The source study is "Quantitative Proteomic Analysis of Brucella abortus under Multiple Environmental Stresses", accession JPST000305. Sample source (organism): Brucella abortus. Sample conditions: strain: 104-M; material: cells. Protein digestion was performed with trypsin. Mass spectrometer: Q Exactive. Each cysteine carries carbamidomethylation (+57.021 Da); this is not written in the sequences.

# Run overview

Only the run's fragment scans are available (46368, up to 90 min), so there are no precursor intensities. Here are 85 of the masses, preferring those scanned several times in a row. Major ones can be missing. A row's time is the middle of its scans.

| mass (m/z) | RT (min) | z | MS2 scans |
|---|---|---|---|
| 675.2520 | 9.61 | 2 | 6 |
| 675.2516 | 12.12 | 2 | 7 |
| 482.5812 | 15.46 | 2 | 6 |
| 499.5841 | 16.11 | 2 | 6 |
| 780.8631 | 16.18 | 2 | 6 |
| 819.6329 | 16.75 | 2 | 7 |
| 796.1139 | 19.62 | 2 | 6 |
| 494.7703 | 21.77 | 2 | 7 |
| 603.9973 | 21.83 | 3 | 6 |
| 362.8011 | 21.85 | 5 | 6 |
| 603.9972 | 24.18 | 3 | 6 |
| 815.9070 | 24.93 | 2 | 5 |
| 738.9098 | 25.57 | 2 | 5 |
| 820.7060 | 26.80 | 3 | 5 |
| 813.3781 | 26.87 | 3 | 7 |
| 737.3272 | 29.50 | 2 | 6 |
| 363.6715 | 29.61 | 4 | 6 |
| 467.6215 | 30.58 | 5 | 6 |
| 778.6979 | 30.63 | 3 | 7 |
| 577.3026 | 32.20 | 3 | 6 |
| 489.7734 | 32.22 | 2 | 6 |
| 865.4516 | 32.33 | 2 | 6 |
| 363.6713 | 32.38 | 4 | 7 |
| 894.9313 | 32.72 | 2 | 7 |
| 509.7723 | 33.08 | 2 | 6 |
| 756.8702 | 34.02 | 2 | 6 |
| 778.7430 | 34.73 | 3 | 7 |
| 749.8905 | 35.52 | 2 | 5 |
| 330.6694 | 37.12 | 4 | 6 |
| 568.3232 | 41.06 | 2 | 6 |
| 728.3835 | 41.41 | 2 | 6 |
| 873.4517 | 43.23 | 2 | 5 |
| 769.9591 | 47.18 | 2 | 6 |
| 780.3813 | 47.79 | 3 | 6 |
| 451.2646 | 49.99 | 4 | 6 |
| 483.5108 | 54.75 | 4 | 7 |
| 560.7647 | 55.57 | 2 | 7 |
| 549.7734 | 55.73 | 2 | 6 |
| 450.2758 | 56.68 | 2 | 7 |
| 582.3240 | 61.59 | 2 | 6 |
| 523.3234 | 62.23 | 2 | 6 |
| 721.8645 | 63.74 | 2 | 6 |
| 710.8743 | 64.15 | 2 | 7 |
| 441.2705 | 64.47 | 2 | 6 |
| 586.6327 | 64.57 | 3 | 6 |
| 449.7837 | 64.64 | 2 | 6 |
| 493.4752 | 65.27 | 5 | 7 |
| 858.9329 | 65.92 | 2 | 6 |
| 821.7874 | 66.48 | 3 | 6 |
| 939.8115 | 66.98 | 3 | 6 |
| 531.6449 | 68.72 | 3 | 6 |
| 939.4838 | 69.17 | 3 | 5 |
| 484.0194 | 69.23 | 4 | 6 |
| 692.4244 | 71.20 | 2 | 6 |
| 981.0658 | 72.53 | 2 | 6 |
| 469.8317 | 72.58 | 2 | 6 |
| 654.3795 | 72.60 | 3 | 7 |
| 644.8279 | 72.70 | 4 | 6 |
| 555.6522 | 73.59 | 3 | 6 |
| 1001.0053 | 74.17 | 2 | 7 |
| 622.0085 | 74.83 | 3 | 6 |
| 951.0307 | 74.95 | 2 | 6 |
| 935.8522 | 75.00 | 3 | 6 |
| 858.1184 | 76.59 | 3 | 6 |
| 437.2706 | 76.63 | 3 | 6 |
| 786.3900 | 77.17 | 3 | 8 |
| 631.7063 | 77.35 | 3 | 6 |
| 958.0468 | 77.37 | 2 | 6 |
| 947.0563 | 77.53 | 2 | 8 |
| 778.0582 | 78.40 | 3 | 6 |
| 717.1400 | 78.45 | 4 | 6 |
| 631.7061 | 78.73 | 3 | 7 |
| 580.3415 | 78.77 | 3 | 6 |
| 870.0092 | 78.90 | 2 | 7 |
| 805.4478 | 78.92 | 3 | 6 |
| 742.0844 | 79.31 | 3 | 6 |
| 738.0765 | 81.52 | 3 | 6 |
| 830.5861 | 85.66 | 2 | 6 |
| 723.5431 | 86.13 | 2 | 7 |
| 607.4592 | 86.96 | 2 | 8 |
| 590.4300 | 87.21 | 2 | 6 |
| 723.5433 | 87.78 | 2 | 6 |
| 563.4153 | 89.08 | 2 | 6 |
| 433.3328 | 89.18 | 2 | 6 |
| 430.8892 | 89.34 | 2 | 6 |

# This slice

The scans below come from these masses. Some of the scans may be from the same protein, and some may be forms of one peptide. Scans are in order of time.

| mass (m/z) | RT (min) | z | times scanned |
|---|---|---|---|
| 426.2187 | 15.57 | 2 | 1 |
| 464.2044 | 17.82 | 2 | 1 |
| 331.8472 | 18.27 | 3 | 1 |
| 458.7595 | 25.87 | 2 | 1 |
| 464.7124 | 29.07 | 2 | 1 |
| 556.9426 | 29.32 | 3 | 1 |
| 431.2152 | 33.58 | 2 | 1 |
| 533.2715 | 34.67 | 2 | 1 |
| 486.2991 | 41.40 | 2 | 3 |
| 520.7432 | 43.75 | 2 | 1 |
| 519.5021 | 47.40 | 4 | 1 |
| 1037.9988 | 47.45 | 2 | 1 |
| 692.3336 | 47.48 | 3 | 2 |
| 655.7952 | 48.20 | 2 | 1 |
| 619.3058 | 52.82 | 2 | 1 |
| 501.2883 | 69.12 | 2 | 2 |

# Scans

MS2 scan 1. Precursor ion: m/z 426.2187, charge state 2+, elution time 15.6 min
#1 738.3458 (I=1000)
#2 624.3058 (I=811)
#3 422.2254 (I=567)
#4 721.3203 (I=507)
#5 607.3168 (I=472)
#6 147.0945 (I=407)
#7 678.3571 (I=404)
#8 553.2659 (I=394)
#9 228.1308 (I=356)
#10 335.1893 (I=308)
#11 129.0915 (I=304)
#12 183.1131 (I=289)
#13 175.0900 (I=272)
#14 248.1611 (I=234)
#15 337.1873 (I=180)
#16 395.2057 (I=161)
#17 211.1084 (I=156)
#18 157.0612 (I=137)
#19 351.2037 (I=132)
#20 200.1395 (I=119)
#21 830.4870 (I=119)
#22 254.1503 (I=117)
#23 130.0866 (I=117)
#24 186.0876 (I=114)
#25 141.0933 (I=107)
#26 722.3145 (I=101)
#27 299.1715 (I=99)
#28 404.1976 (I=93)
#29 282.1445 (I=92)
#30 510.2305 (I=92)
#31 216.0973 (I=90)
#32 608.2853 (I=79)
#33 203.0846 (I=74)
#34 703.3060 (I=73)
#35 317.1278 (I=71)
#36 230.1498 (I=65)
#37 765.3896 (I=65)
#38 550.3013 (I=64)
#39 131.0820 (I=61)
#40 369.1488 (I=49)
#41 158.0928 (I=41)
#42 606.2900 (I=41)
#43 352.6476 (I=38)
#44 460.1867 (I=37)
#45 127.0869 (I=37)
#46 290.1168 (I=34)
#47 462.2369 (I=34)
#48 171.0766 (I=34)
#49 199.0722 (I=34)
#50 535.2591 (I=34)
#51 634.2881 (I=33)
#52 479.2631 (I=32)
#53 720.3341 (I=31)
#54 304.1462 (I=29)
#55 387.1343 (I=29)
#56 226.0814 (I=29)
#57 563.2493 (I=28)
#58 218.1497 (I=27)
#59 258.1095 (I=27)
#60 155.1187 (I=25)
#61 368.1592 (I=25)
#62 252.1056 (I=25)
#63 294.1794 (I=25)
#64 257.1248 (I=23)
Leading candidate: INAMSSTK [0.99]
Matched peaks:
248.16 y2
335.19 y3
422.23 y4
553.27 y5
624.31 y6
738.35 y7
299.17 b3
130.09 y1-17
230.15 y2-18
535.26 y5-18
606.29 y6-18
720.33 y7-18
721.32 y7-17
211.11 b2-17
282.14 b3-17
200.14 a2
158.09 int NA-28
175.09 int AM-28
186.09 int NA
203.08 int AM
290.12 int AMS
317.13 int NAM

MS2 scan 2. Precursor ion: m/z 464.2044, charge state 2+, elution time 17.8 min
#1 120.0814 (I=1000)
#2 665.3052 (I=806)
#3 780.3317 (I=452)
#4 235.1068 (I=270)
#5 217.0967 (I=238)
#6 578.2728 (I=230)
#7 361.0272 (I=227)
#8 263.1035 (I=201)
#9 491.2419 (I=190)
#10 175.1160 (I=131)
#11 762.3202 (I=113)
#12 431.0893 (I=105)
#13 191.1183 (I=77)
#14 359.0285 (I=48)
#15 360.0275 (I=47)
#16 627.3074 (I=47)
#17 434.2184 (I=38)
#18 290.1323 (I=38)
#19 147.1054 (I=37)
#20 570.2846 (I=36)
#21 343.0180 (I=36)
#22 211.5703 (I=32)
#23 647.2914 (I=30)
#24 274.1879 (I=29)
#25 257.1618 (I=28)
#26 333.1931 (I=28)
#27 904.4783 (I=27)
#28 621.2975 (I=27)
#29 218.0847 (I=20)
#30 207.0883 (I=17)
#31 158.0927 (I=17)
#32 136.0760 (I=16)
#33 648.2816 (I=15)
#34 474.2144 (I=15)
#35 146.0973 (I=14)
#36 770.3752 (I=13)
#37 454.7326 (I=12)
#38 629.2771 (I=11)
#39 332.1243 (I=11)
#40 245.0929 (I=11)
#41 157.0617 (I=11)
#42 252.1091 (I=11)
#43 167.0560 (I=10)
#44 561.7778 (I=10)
Leading candidate: FDSSGCVR [0.99]
Matched peaks:
274.19 y2
434.22 y3
491.24 y4
578.27 y5
665.31 y6
780.33 y7
263.10 b2
158.09 y1-17
257.16 y2-17
474.21 y4-17
647.29 y6-18
648.28 y6-17
762.32 y7-18
245.09 b2-18
332.12 b3-18
235.11 a2
120.08 imm. F

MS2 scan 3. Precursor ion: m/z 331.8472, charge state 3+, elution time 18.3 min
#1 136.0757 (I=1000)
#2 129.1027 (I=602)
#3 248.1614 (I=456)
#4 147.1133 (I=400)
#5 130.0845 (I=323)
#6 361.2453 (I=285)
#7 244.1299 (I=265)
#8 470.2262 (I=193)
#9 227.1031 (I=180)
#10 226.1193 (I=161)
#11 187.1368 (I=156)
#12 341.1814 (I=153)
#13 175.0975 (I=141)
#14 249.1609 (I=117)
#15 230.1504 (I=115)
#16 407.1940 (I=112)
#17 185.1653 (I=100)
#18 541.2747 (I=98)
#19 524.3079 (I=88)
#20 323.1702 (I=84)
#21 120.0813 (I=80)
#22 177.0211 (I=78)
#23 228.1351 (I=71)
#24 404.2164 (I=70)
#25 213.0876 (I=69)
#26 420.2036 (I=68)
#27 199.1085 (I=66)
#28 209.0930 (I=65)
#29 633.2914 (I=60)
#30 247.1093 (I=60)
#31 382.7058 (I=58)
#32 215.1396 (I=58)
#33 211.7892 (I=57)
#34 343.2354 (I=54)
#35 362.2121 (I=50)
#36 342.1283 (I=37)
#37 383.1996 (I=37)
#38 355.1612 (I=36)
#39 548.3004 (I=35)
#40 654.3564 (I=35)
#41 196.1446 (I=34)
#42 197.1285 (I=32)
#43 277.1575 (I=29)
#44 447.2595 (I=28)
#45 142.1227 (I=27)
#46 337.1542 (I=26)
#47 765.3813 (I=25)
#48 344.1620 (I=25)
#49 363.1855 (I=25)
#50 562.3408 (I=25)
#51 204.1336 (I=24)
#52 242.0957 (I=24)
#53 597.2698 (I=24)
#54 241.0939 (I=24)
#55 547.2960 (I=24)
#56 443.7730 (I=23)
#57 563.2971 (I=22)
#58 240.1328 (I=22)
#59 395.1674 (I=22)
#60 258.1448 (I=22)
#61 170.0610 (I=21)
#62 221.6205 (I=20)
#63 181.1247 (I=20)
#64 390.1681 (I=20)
Leading candidate: KDPEYLTK [0.99]
Matched peaks:
147.11 y1
248.16 y2
361.25 y3
181.12 y3^2
524.31 y4
244.13 b2
341.18 b3
470.23 b4
633.29 b5
129.10 y1-18
130.08 y1-17
230.15 y2-18
343.24 y3-18
226.12 b2-18
227.10 b2-17
323.17 b3-18
197.13 int LT-18
213.09 int DP
215.14 int LT
249.16 int YL-28
277.16 int YL
342.13 int DPE
390.17 int PEY
136.08 imm. Y

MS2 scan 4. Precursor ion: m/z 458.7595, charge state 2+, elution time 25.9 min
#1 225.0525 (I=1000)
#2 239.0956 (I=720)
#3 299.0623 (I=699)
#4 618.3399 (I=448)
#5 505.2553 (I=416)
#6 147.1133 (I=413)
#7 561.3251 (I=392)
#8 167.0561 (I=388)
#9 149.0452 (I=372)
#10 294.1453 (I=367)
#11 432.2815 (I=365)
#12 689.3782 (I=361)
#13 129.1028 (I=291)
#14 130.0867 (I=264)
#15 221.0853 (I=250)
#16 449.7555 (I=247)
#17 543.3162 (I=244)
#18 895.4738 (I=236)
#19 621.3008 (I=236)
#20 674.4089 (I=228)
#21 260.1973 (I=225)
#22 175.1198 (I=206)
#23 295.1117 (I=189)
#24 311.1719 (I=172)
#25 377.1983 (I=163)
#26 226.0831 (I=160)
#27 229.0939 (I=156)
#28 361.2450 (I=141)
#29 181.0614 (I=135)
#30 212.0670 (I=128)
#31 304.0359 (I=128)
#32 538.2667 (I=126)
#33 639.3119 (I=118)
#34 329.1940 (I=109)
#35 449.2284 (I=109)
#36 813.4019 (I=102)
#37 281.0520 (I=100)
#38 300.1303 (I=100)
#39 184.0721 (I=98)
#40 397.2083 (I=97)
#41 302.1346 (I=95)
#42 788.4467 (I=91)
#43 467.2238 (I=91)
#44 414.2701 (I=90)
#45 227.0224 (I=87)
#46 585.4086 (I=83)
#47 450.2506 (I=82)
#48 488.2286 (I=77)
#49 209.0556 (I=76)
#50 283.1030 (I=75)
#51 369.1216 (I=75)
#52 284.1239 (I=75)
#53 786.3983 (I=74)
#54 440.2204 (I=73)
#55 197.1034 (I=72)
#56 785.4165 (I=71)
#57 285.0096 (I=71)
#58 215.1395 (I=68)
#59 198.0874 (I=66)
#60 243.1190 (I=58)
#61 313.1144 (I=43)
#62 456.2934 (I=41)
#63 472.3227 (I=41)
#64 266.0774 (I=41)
Leading candidate: QNIEATIK [0.99]
Matched peaks:
147.11 y1
260.20 y2
361.25 y3
432.28 y4
561.33 y5
674.41 y6
788.45 y7
129.10 y1-18
130.09 y1-17
414.27 y4-18
543.32 y5-18
329.19 y6-17^2
226.08 b2-17
467.22 b4-18
538.27 b5-18
639.31 b6-18
449.76 parent-18^2
450.25 parent-17^2
284.12 int EAT-18
302.13 int EAT
Probably mixed in: NNALQAMR (2+, m/z 459.24): y1 175.12, b2 229.09, b3 300.13, y3 377.20, y4 505.26, y5 618.34, y6 689.38

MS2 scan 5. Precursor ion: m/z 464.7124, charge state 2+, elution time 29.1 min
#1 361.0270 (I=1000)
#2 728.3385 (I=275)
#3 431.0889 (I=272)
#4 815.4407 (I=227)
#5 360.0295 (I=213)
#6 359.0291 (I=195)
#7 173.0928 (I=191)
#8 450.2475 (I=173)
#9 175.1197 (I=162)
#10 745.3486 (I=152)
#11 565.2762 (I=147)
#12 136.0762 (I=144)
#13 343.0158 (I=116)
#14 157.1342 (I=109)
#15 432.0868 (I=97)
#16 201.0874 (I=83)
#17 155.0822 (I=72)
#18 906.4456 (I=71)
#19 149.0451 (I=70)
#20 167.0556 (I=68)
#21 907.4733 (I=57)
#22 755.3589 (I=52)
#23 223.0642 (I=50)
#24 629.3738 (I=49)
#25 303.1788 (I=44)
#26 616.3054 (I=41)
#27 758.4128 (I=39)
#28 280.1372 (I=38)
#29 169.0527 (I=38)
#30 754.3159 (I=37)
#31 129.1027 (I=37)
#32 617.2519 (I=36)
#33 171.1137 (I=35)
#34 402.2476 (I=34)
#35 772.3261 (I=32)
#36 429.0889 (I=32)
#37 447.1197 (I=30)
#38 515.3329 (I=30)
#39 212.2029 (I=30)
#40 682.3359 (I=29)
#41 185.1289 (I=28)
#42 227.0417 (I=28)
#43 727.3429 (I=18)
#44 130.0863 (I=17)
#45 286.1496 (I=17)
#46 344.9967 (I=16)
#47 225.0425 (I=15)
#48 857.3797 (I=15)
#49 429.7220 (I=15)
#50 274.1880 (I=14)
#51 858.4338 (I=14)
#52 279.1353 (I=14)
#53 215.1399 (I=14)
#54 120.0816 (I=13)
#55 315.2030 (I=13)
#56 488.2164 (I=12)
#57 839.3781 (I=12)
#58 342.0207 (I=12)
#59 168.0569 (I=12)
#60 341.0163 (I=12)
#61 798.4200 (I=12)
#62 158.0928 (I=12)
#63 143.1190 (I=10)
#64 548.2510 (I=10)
Leading candidate: AEYDFQR [0.99]
Matched peaks:
175.12 y1
303.18 y2
450.25 y3
565.28 y4
728.34 y5
857.38 y6
201.09 b2
158.09 y1-17
286.15 y2-17
548.25 y4-17
839.38 y6-18
173.09 a2
120.08 imm. F
136.08 imm. Y

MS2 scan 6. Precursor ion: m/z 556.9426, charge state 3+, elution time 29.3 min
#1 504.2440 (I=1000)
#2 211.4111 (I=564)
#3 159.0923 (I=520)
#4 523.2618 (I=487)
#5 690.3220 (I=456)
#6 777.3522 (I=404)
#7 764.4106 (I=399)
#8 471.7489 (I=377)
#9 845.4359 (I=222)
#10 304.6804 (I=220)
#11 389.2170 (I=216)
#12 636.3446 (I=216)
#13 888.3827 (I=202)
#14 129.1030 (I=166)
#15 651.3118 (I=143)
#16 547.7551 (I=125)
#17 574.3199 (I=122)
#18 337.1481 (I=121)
Leading candidate: IGHGGTLQQSWN(+0.98)GNAK [0.90]
Matched peaks:
389.22 y4
504.24 y5
690.32 y6
777.35 y7
523.26 b6
636.34 b7
764.41 b8
129.10 y1-18
337.15 y6-17^2
888.38 y8-17
159.09 imm. W

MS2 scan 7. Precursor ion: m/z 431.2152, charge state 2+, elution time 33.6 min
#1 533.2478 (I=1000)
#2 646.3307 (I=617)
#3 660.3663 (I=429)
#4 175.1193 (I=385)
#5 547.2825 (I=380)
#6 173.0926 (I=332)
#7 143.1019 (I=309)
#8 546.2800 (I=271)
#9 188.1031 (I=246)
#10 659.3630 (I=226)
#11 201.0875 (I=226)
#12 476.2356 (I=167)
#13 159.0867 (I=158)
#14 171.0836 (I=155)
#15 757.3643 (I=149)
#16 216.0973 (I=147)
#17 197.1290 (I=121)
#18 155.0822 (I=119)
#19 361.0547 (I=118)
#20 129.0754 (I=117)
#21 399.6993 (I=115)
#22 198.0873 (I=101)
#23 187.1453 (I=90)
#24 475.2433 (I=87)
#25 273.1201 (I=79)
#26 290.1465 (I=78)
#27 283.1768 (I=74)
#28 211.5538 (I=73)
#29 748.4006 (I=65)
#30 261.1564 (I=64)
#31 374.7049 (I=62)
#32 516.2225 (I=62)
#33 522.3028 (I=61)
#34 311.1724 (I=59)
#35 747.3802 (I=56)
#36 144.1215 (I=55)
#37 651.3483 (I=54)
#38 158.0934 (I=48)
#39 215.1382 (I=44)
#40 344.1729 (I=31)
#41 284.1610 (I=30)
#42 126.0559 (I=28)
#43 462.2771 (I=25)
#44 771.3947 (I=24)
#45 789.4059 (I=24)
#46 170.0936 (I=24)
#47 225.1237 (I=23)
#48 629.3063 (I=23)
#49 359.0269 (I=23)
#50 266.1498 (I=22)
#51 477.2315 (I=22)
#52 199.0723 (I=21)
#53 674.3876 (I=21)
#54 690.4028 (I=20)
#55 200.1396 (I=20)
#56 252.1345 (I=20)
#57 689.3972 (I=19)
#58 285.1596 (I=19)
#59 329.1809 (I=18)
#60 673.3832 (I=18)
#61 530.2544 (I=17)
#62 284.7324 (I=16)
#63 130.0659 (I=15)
Leading candidate: NTLGWDR [0.99]
Matched peaks:
175.12 y1
290.15 y2
533.25 y4
646.33 y5
747.38 y6
216.10 b2
329.18 b3
158.09 y1-17
273.12 y2-17
516.22 y4-17
629.31 y5-17
198.09 b2-18
199.07 b2-17
311.17 b3-18
188.10 a2

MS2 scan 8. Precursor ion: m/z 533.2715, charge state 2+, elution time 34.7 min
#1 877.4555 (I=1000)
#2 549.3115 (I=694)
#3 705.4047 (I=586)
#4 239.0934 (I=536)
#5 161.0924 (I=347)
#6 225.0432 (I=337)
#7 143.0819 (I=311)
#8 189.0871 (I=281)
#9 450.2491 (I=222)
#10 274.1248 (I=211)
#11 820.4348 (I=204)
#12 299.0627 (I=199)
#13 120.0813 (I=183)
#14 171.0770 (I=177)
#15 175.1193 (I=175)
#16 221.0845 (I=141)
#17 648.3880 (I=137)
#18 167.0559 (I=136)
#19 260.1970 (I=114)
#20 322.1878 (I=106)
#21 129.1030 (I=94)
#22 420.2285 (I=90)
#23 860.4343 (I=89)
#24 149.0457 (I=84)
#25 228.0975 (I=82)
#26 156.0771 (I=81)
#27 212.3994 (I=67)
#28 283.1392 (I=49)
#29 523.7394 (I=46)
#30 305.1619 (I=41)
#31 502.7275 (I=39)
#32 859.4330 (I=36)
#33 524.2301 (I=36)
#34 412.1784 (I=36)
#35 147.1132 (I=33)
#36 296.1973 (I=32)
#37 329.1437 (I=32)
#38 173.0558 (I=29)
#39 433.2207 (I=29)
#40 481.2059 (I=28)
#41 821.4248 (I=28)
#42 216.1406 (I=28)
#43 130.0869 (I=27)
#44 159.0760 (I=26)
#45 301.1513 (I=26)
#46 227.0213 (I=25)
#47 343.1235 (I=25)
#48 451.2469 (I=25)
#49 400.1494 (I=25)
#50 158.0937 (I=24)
Leading candidate: STGDGVVQFR [0.99]
Matched peaks:
175.12 y1
322.19 y2
450.25 y3
549.31 y4
648.39 y5
705.40 y6
820.43 y7
877.46 y8
189.09 b2
158.09 y1-17
305.16 y2-17
433.22 y3-17
860.43 y8-17
171.08 b2-18
228.10 b3-18
343.12 b4-18
400.15 b5-18
161.09 a2
159.08 int TG
173.06 int GD
329.14 int GDGV
120.08 imm. F

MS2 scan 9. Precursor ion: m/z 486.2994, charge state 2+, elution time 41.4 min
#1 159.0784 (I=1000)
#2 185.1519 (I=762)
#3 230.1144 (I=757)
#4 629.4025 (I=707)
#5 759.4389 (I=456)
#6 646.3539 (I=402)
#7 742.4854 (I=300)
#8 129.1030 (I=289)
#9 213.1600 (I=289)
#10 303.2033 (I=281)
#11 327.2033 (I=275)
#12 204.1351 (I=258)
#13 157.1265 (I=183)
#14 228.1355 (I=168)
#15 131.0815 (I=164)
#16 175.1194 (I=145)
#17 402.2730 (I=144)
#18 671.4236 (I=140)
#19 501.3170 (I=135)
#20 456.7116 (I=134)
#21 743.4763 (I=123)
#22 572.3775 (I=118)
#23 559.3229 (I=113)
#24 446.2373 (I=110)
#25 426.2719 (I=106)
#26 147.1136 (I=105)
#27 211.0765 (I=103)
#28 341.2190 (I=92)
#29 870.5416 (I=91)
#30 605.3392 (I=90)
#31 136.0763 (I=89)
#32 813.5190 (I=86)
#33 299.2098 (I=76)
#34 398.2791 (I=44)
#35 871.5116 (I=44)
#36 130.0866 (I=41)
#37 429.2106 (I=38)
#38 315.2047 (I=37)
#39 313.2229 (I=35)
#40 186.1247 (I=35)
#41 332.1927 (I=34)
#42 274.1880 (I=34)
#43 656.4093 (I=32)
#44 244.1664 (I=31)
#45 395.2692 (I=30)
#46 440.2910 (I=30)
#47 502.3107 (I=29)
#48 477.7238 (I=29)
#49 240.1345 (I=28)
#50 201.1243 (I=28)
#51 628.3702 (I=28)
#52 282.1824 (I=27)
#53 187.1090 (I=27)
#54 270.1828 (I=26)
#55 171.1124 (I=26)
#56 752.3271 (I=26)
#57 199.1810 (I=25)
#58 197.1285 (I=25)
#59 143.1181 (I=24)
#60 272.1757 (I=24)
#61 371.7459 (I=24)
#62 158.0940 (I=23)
Leading candidate: TGALGGIVVGK [0.99]
Matched peaks:
147.11 y1
204.14 y2
303.20 y3
402.27 y4
572.38 y6
629.40 y7
315.20 y7^2
742.49 y8
371.75 y8^2
813.52 y9
870.54 y10
159.08 b2
230.11 b3
129.10 y1-18
130.09 y1-17
186.12 y2-18
187.11 y2-17
131.08 a2
143.12 int LG-28
171.11 int LG
228.14 int LGG
270.18 int GIV
327.20 int GGIV
341.22 int LGGI
Probably mixed in: VLLSLNNAK (2+, m/z 486.30): b2 213.16, y3 332.19, y4 446.24, y5 559.32, y6 646.35, y7 759.44

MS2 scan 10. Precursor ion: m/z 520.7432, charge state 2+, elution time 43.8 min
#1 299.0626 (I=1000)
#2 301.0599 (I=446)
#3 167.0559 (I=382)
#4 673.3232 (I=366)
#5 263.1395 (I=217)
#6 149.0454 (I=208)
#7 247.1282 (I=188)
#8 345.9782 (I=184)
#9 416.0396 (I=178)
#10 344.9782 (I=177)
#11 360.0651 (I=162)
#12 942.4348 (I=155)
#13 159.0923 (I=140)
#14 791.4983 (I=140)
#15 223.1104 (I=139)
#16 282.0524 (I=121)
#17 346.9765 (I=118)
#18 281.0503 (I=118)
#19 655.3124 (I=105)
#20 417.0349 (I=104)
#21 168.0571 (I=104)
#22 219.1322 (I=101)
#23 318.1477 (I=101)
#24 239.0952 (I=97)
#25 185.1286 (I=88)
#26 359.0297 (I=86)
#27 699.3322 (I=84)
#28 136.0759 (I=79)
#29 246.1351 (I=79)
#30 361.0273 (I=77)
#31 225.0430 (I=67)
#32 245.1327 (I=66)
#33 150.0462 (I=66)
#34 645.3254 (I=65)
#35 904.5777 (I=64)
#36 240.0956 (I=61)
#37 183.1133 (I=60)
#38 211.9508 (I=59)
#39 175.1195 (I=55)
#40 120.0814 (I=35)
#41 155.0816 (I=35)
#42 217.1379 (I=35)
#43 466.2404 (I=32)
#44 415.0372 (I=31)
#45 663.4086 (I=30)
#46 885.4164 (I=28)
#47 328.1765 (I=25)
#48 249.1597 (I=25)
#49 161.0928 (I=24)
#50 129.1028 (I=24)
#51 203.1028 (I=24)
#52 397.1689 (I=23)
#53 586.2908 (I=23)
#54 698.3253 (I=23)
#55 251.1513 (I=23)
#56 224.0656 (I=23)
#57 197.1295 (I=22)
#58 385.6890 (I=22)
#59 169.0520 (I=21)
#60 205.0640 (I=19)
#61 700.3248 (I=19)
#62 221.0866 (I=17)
Leading candidate: no peptide assigned

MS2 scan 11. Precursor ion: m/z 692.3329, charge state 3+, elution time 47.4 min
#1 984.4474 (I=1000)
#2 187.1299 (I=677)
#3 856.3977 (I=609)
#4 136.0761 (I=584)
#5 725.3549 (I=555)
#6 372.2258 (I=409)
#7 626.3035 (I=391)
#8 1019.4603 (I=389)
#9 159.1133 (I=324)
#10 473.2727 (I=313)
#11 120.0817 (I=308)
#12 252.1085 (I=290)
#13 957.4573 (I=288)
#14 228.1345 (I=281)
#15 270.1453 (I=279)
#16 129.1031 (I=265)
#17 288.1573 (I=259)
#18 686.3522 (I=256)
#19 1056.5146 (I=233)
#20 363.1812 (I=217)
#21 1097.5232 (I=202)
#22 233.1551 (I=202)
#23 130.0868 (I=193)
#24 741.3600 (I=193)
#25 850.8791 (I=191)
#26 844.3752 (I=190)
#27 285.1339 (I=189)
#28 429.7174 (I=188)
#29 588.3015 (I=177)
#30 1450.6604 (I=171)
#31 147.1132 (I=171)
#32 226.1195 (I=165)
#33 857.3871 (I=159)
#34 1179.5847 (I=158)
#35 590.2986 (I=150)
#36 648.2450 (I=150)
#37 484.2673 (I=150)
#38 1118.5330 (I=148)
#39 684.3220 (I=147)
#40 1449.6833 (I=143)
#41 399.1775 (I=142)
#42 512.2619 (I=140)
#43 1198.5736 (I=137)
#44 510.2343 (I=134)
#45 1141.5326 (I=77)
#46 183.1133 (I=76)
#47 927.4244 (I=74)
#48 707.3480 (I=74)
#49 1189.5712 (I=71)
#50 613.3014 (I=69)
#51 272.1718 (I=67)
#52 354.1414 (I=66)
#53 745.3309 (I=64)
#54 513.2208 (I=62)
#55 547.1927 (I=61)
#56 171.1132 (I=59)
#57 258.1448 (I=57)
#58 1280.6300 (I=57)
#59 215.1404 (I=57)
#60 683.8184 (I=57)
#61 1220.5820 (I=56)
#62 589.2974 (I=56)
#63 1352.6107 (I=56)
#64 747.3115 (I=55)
Leading candidate: INFHNPYAVYMHDTPQK [0.99]
Matched peaks:
147.11 y1
372.23 y3
473.27 y4
588.30 y5
725.35 y6
363.18 y6^2
856.40 y7
1019.46 y8
510.23 y8^2
1118.53 y9
1189.57 y10
1449.68 y12
228.13 b2
512.26 b4
626.30 b5
957.46 b8
1056.51 b9
129.10 y1-18
130.09 y1-17
258.14 y2-17
707.35 y6-18
484.27 a4
171.11 int AV
226.12 int PQ
252.11 int HN
285.13 int FH
354.14 int HDT
399.18 int NFH
513.22 int NFHN
547.19 int YMHD
120.08 imm. F
136.08 imm. Y

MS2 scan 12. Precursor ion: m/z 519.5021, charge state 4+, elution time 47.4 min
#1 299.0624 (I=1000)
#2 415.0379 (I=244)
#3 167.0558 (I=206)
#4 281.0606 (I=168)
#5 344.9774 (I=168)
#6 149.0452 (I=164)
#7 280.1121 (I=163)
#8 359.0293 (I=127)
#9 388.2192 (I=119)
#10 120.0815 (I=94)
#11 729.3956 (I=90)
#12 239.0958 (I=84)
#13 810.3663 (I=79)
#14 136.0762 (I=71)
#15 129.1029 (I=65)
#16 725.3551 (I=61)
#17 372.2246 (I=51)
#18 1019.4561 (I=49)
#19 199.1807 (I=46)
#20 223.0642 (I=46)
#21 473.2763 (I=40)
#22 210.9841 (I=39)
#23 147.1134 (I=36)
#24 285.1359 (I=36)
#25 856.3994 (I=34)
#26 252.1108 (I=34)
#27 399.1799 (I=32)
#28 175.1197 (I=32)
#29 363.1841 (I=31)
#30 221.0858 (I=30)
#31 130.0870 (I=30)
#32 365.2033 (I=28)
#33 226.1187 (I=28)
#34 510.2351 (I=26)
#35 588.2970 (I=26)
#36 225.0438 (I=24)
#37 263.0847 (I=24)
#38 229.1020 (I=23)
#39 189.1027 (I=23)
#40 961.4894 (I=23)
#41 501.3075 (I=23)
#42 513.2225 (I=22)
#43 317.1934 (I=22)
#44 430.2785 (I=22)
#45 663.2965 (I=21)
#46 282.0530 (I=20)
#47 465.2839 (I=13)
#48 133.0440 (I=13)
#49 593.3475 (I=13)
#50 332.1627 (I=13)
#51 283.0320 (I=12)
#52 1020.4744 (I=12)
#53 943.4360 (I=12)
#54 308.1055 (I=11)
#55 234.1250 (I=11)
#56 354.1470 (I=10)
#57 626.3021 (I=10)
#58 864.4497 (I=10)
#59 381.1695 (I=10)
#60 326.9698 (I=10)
The same neutral mass as scan 11, at another charge and at about the same time. The peaks in common include scan 11's y3, y4, y5, y6, y6^2, y7, y8 and y8^2.
Leading candidate: INFHNPYAVYMHDTPQK [0.90]
Matched peaks:
147.11 y1
372.22 y3
473.28 y4
588.30 y5
725.36 y6
363.18 y6^2
856.40 y7
1019.46 y8
510.24 y8^2
626.30 b5
129.10 y1-18
130.09 y1-17
120.08 imm. F
136.08 imm. Y

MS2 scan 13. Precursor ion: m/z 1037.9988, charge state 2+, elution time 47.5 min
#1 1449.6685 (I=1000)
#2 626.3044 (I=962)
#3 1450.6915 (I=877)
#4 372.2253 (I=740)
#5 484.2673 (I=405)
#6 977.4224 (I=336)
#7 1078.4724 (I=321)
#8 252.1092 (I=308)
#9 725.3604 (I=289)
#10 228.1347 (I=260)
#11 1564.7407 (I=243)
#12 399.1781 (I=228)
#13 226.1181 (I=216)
The same neutral mass as scan 12, at another charge and at about the same time. Recurring here: scan 12's b5, y3 and y6.
Leading candidate: INFHNPYAVYMHDTPQK [0.90]
Matched peaks:
372.23 y3
725.36 y6
1449.67 y12
228.13 b2
626.30 b5
226.12 int PQ
252.11 int HN
399.18 int NFH

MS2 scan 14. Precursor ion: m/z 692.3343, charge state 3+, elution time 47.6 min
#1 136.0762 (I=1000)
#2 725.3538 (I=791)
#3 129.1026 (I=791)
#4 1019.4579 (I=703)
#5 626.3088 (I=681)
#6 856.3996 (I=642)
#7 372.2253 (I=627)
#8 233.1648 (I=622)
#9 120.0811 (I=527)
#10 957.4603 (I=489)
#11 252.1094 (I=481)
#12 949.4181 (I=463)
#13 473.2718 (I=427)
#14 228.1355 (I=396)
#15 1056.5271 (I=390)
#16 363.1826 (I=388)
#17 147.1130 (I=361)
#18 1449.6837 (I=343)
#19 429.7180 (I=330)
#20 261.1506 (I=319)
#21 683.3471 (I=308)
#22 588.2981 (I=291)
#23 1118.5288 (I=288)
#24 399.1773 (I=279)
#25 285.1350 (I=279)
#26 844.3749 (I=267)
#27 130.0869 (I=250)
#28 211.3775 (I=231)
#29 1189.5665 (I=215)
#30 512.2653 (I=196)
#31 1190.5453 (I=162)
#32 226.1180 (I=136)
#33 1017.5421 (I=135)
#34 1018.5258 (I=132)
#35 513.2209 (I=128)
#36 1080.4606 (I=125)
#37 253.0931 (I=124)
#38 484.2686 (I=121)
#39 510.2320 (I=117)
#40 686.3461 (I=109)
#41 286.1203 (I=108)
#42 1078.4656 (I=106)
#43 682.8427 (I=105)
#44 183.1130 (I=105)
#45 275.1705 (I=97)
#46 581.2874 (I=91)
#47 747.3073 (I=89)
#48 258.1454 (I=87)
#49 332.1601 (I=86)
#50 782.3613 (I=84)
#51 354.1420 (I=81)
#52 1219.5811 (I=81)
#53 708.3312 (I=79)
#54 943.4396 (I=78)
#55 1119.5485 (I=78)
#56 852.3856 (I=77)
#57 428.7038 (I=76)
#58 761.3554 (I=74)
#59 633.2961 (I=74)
Same neutral mass as scan 12, at another charge and at about the same time. The peaks in common include scan 12's y3, y4, y5, y6, y6^2, y7, y8 and y8^2.
Leading candidate: INFHNPYAVYMHDTPQK [0.99]
Matched peaks:
147.11 y1
275.17 y2
372.23 y3
473.27 y4
588.30 y5
725.35 y6
363.18 y6^2
856.40 y7
428.70 y7^2
1019.46 y8
510.23 y8^2
1118.53 y9
1189.57 y10
1449.68 y12
782.36 y13^2
228.14 b2
512.27 b4
626.31 b5
957.46 b8
1056.53 b9
1219.58 b10
852.39 b14^2
129.10 y1-18
130.09 y1-17
258.15 y2-17
708.33 y6-17
484.27 a4
226.12 int PQ
252.11 int HN
253.09 int HD
285.14 int FH
332.16 int PYA
354.14 int HDT
399.18 int NFH
513.22 int NFHN
120.08 imm. F
136.08 imm. Y

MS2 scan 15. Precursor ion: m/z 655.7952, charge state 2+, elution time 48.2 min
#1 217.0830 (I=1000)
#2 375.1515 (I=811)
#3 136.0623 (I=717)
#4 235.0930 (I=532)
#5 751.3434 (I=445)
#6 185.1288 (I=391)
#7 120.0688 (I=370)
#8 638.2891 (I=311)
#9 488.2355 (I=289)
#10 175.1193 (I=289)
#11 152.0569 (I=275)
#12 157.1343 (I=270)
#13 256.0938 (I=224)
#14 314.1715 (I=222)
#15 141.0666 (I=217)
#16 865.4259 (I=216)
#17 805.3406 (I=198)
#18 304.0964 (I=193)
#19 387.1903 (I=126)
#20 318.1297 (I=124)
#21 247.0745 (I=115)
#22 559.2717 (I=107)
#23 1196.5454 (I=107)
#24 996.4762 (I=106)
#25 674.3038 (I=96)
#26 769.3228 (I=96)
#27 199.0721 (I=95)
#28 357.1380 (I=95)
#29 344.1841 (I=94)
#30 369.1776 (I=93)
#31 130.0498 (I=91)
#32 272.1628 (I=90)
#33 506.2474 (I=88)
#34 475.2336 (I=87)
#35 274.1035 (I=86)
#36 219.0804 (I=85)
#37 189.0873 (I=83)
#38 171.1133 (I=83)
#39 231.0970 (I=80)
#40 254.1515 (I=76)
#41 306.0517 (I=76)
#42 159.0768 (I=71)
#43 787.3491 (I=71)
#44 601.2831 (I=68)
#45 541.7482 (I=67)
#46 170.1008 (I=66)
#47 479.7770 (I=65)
Leading candidate: MDGSTELALGTDT [0.75]
Matched peaks:
235.09 y2
506.25 y5
247.07 b2
304.10 b3
805.34 b8
217.08 y2-18
318.13 y3-18
375.15 y4-18
488.24 y5-18
559.27 y6-18
219.08 a2
254.15 int LGT-18
256.09 int GTD-18
272.16 int LGT
274.10 int GTD
314.17 int ELA
344.18 int TEL
387.19 int LGTD

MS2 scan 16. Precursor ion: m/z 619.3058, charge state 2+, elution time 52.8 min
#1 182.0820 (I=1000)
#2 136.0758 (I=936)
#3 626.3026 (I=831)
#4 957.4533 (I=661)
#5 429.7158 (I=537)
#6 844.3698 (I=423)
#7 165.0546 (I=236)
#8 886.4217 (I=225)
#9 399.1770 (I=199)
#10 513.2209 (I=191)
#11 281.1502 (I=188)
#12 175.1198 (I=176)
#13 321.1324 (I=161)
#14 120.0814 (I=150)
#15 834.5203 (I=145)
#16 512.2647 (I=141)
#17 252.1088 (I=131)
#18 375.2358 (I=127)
Relative to scan 11, this peptide measures about 837.38 Da lighter. The peaks in common include that scan's b4, b5 and b8. Shifted by that mass: scan 11's y8 to 182.08 (y1 here), y9 to 281.15 (y2 here).
Leading candidate: INFHNPYAVY [0.99]
Matched peaks:
182.08 y1
281.15 y2
512.26 b4
626.30 b5
886.42 b7
957.45 b8
252.11 int HN
399.18 int NFH
513.22 int NFHN
120.08 imm. F
136.08 imm. Y

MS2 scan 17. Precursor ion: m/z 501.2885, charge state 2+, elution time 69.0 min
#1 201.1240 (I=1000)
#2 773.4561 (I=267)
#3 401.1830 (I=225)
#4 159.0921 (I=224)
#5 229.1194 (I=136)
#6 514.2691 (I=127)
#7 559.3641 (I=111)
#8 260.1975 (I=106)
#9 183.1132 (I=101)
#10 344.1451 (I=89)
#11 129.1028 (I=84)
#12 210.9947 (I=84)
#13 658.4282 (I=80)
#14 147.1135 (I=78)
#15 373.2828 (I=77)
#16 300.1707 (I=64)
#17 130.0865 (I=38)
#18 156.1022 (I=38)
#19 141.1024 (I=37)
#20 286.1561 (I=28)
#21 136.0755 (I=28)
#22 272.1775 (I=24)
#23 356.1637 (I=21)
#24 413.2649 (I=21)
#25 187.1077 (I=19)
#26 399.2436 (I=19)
Leading candidate: DLDVWLLK [0.99]
Matched peaks:
147.11 y1
260.20 y2
373.28 y3
559.36 y4
658.43 y5
773.46 y6
229.12 b2
344.15 b3
129.10 y1-18
130.09 y1-17
201.12 a2
272.18 int WL-28
286.16 int VW
300.17 int WL
399.24 int VWL
401.18 int DVW
514.27 int LDVW
159.09 imm. W

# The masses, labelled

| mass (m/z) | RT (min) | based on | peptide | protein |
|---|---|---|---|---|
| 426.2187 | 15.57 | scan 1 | INAMSSTK | Peptidoglycan-binding protein, hypothetical (Q57DY7) |
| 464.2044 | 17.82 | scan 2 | FDSSGCVR | Peptidoglycan-binding protein, hypothetical (Q57DY7) |
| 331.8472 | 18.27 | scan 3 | KDPEYLTK | Peptidoglycan-binding protein, hypothetical (Q57DY7) |
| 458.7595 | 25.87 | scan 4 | QNIEATIK | Peptidoglycan-binding protein, hypothetical (Q57DY7) |
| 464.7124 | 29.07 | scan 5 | AEYDFQR | Hypothetical membrane protein (F8WJS4) |
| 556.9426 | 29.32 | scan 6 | IGHGGTLQQSWN(+0.98)GNAK | Hypothetical membrane protein (F8WJS4) |
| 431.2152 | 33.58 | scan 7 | NTLGWDR | Peptidoglycan-binding protein, hypothetical (Q57DY7) |
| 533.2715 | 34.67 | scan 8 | STGDGVVQFR | Peptidoglycan-binding protein, hypothetical (Q57DY7) |
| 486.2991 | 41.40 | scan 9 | TGALGGIVVGK | Hypothetical membrane protein (F8WJS4) |
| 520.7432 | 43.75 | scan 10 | unassigned | - |
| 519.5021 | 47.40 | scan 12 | INFHNPYAVYMHDTPQK | Peptidoglycan-binding protein, hypothetical (Q57DY7) |
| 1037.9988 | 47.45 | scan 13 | INFHNPYAVYMHDTPQK | Peptidoglycan-binding protein, hypothetical (Q57DY7) |
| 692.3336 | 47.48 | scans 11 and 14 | INFHNPYAVYMHDTPQK | Peptidoglycan-binding protein, hypothetical (Q57DY7) |
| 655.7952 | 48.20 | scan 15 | MDGSTELALGTDT (uncertain) | Peptidoglycan-binding protein, hypothetical (Q57DY7), if the peptide is right |
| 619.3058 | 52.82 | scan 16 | INFHNPYAVY | Peptidoglycan-binding protein, hypothetical (Q57DY7) |
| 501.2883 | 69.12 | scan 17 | DLDVWLLK | Peptidoglycan-binding protein, hypothetical (Q57DY7) |

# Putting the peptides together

- Scans 1, 2, 3, 4, 7, 8, 11, 12, 13, 14, 16 and 17: 9 peptides of Peptidoglycan-binding protein, hypothetical (BruAb1_0779, Q57DY7). These scans cover residues 270-277, 314-338, 347-354, 360-382 and 406-415 of its 433 residues. Scan 15 may belong here too.
- Scans 5, 6 and 9: 3 peptides of Hypothetical membrane protein (BruAb1_1285, F8WJS4). These scans cover residues 70-80, 104-119 and 176-182 of its 212 residues.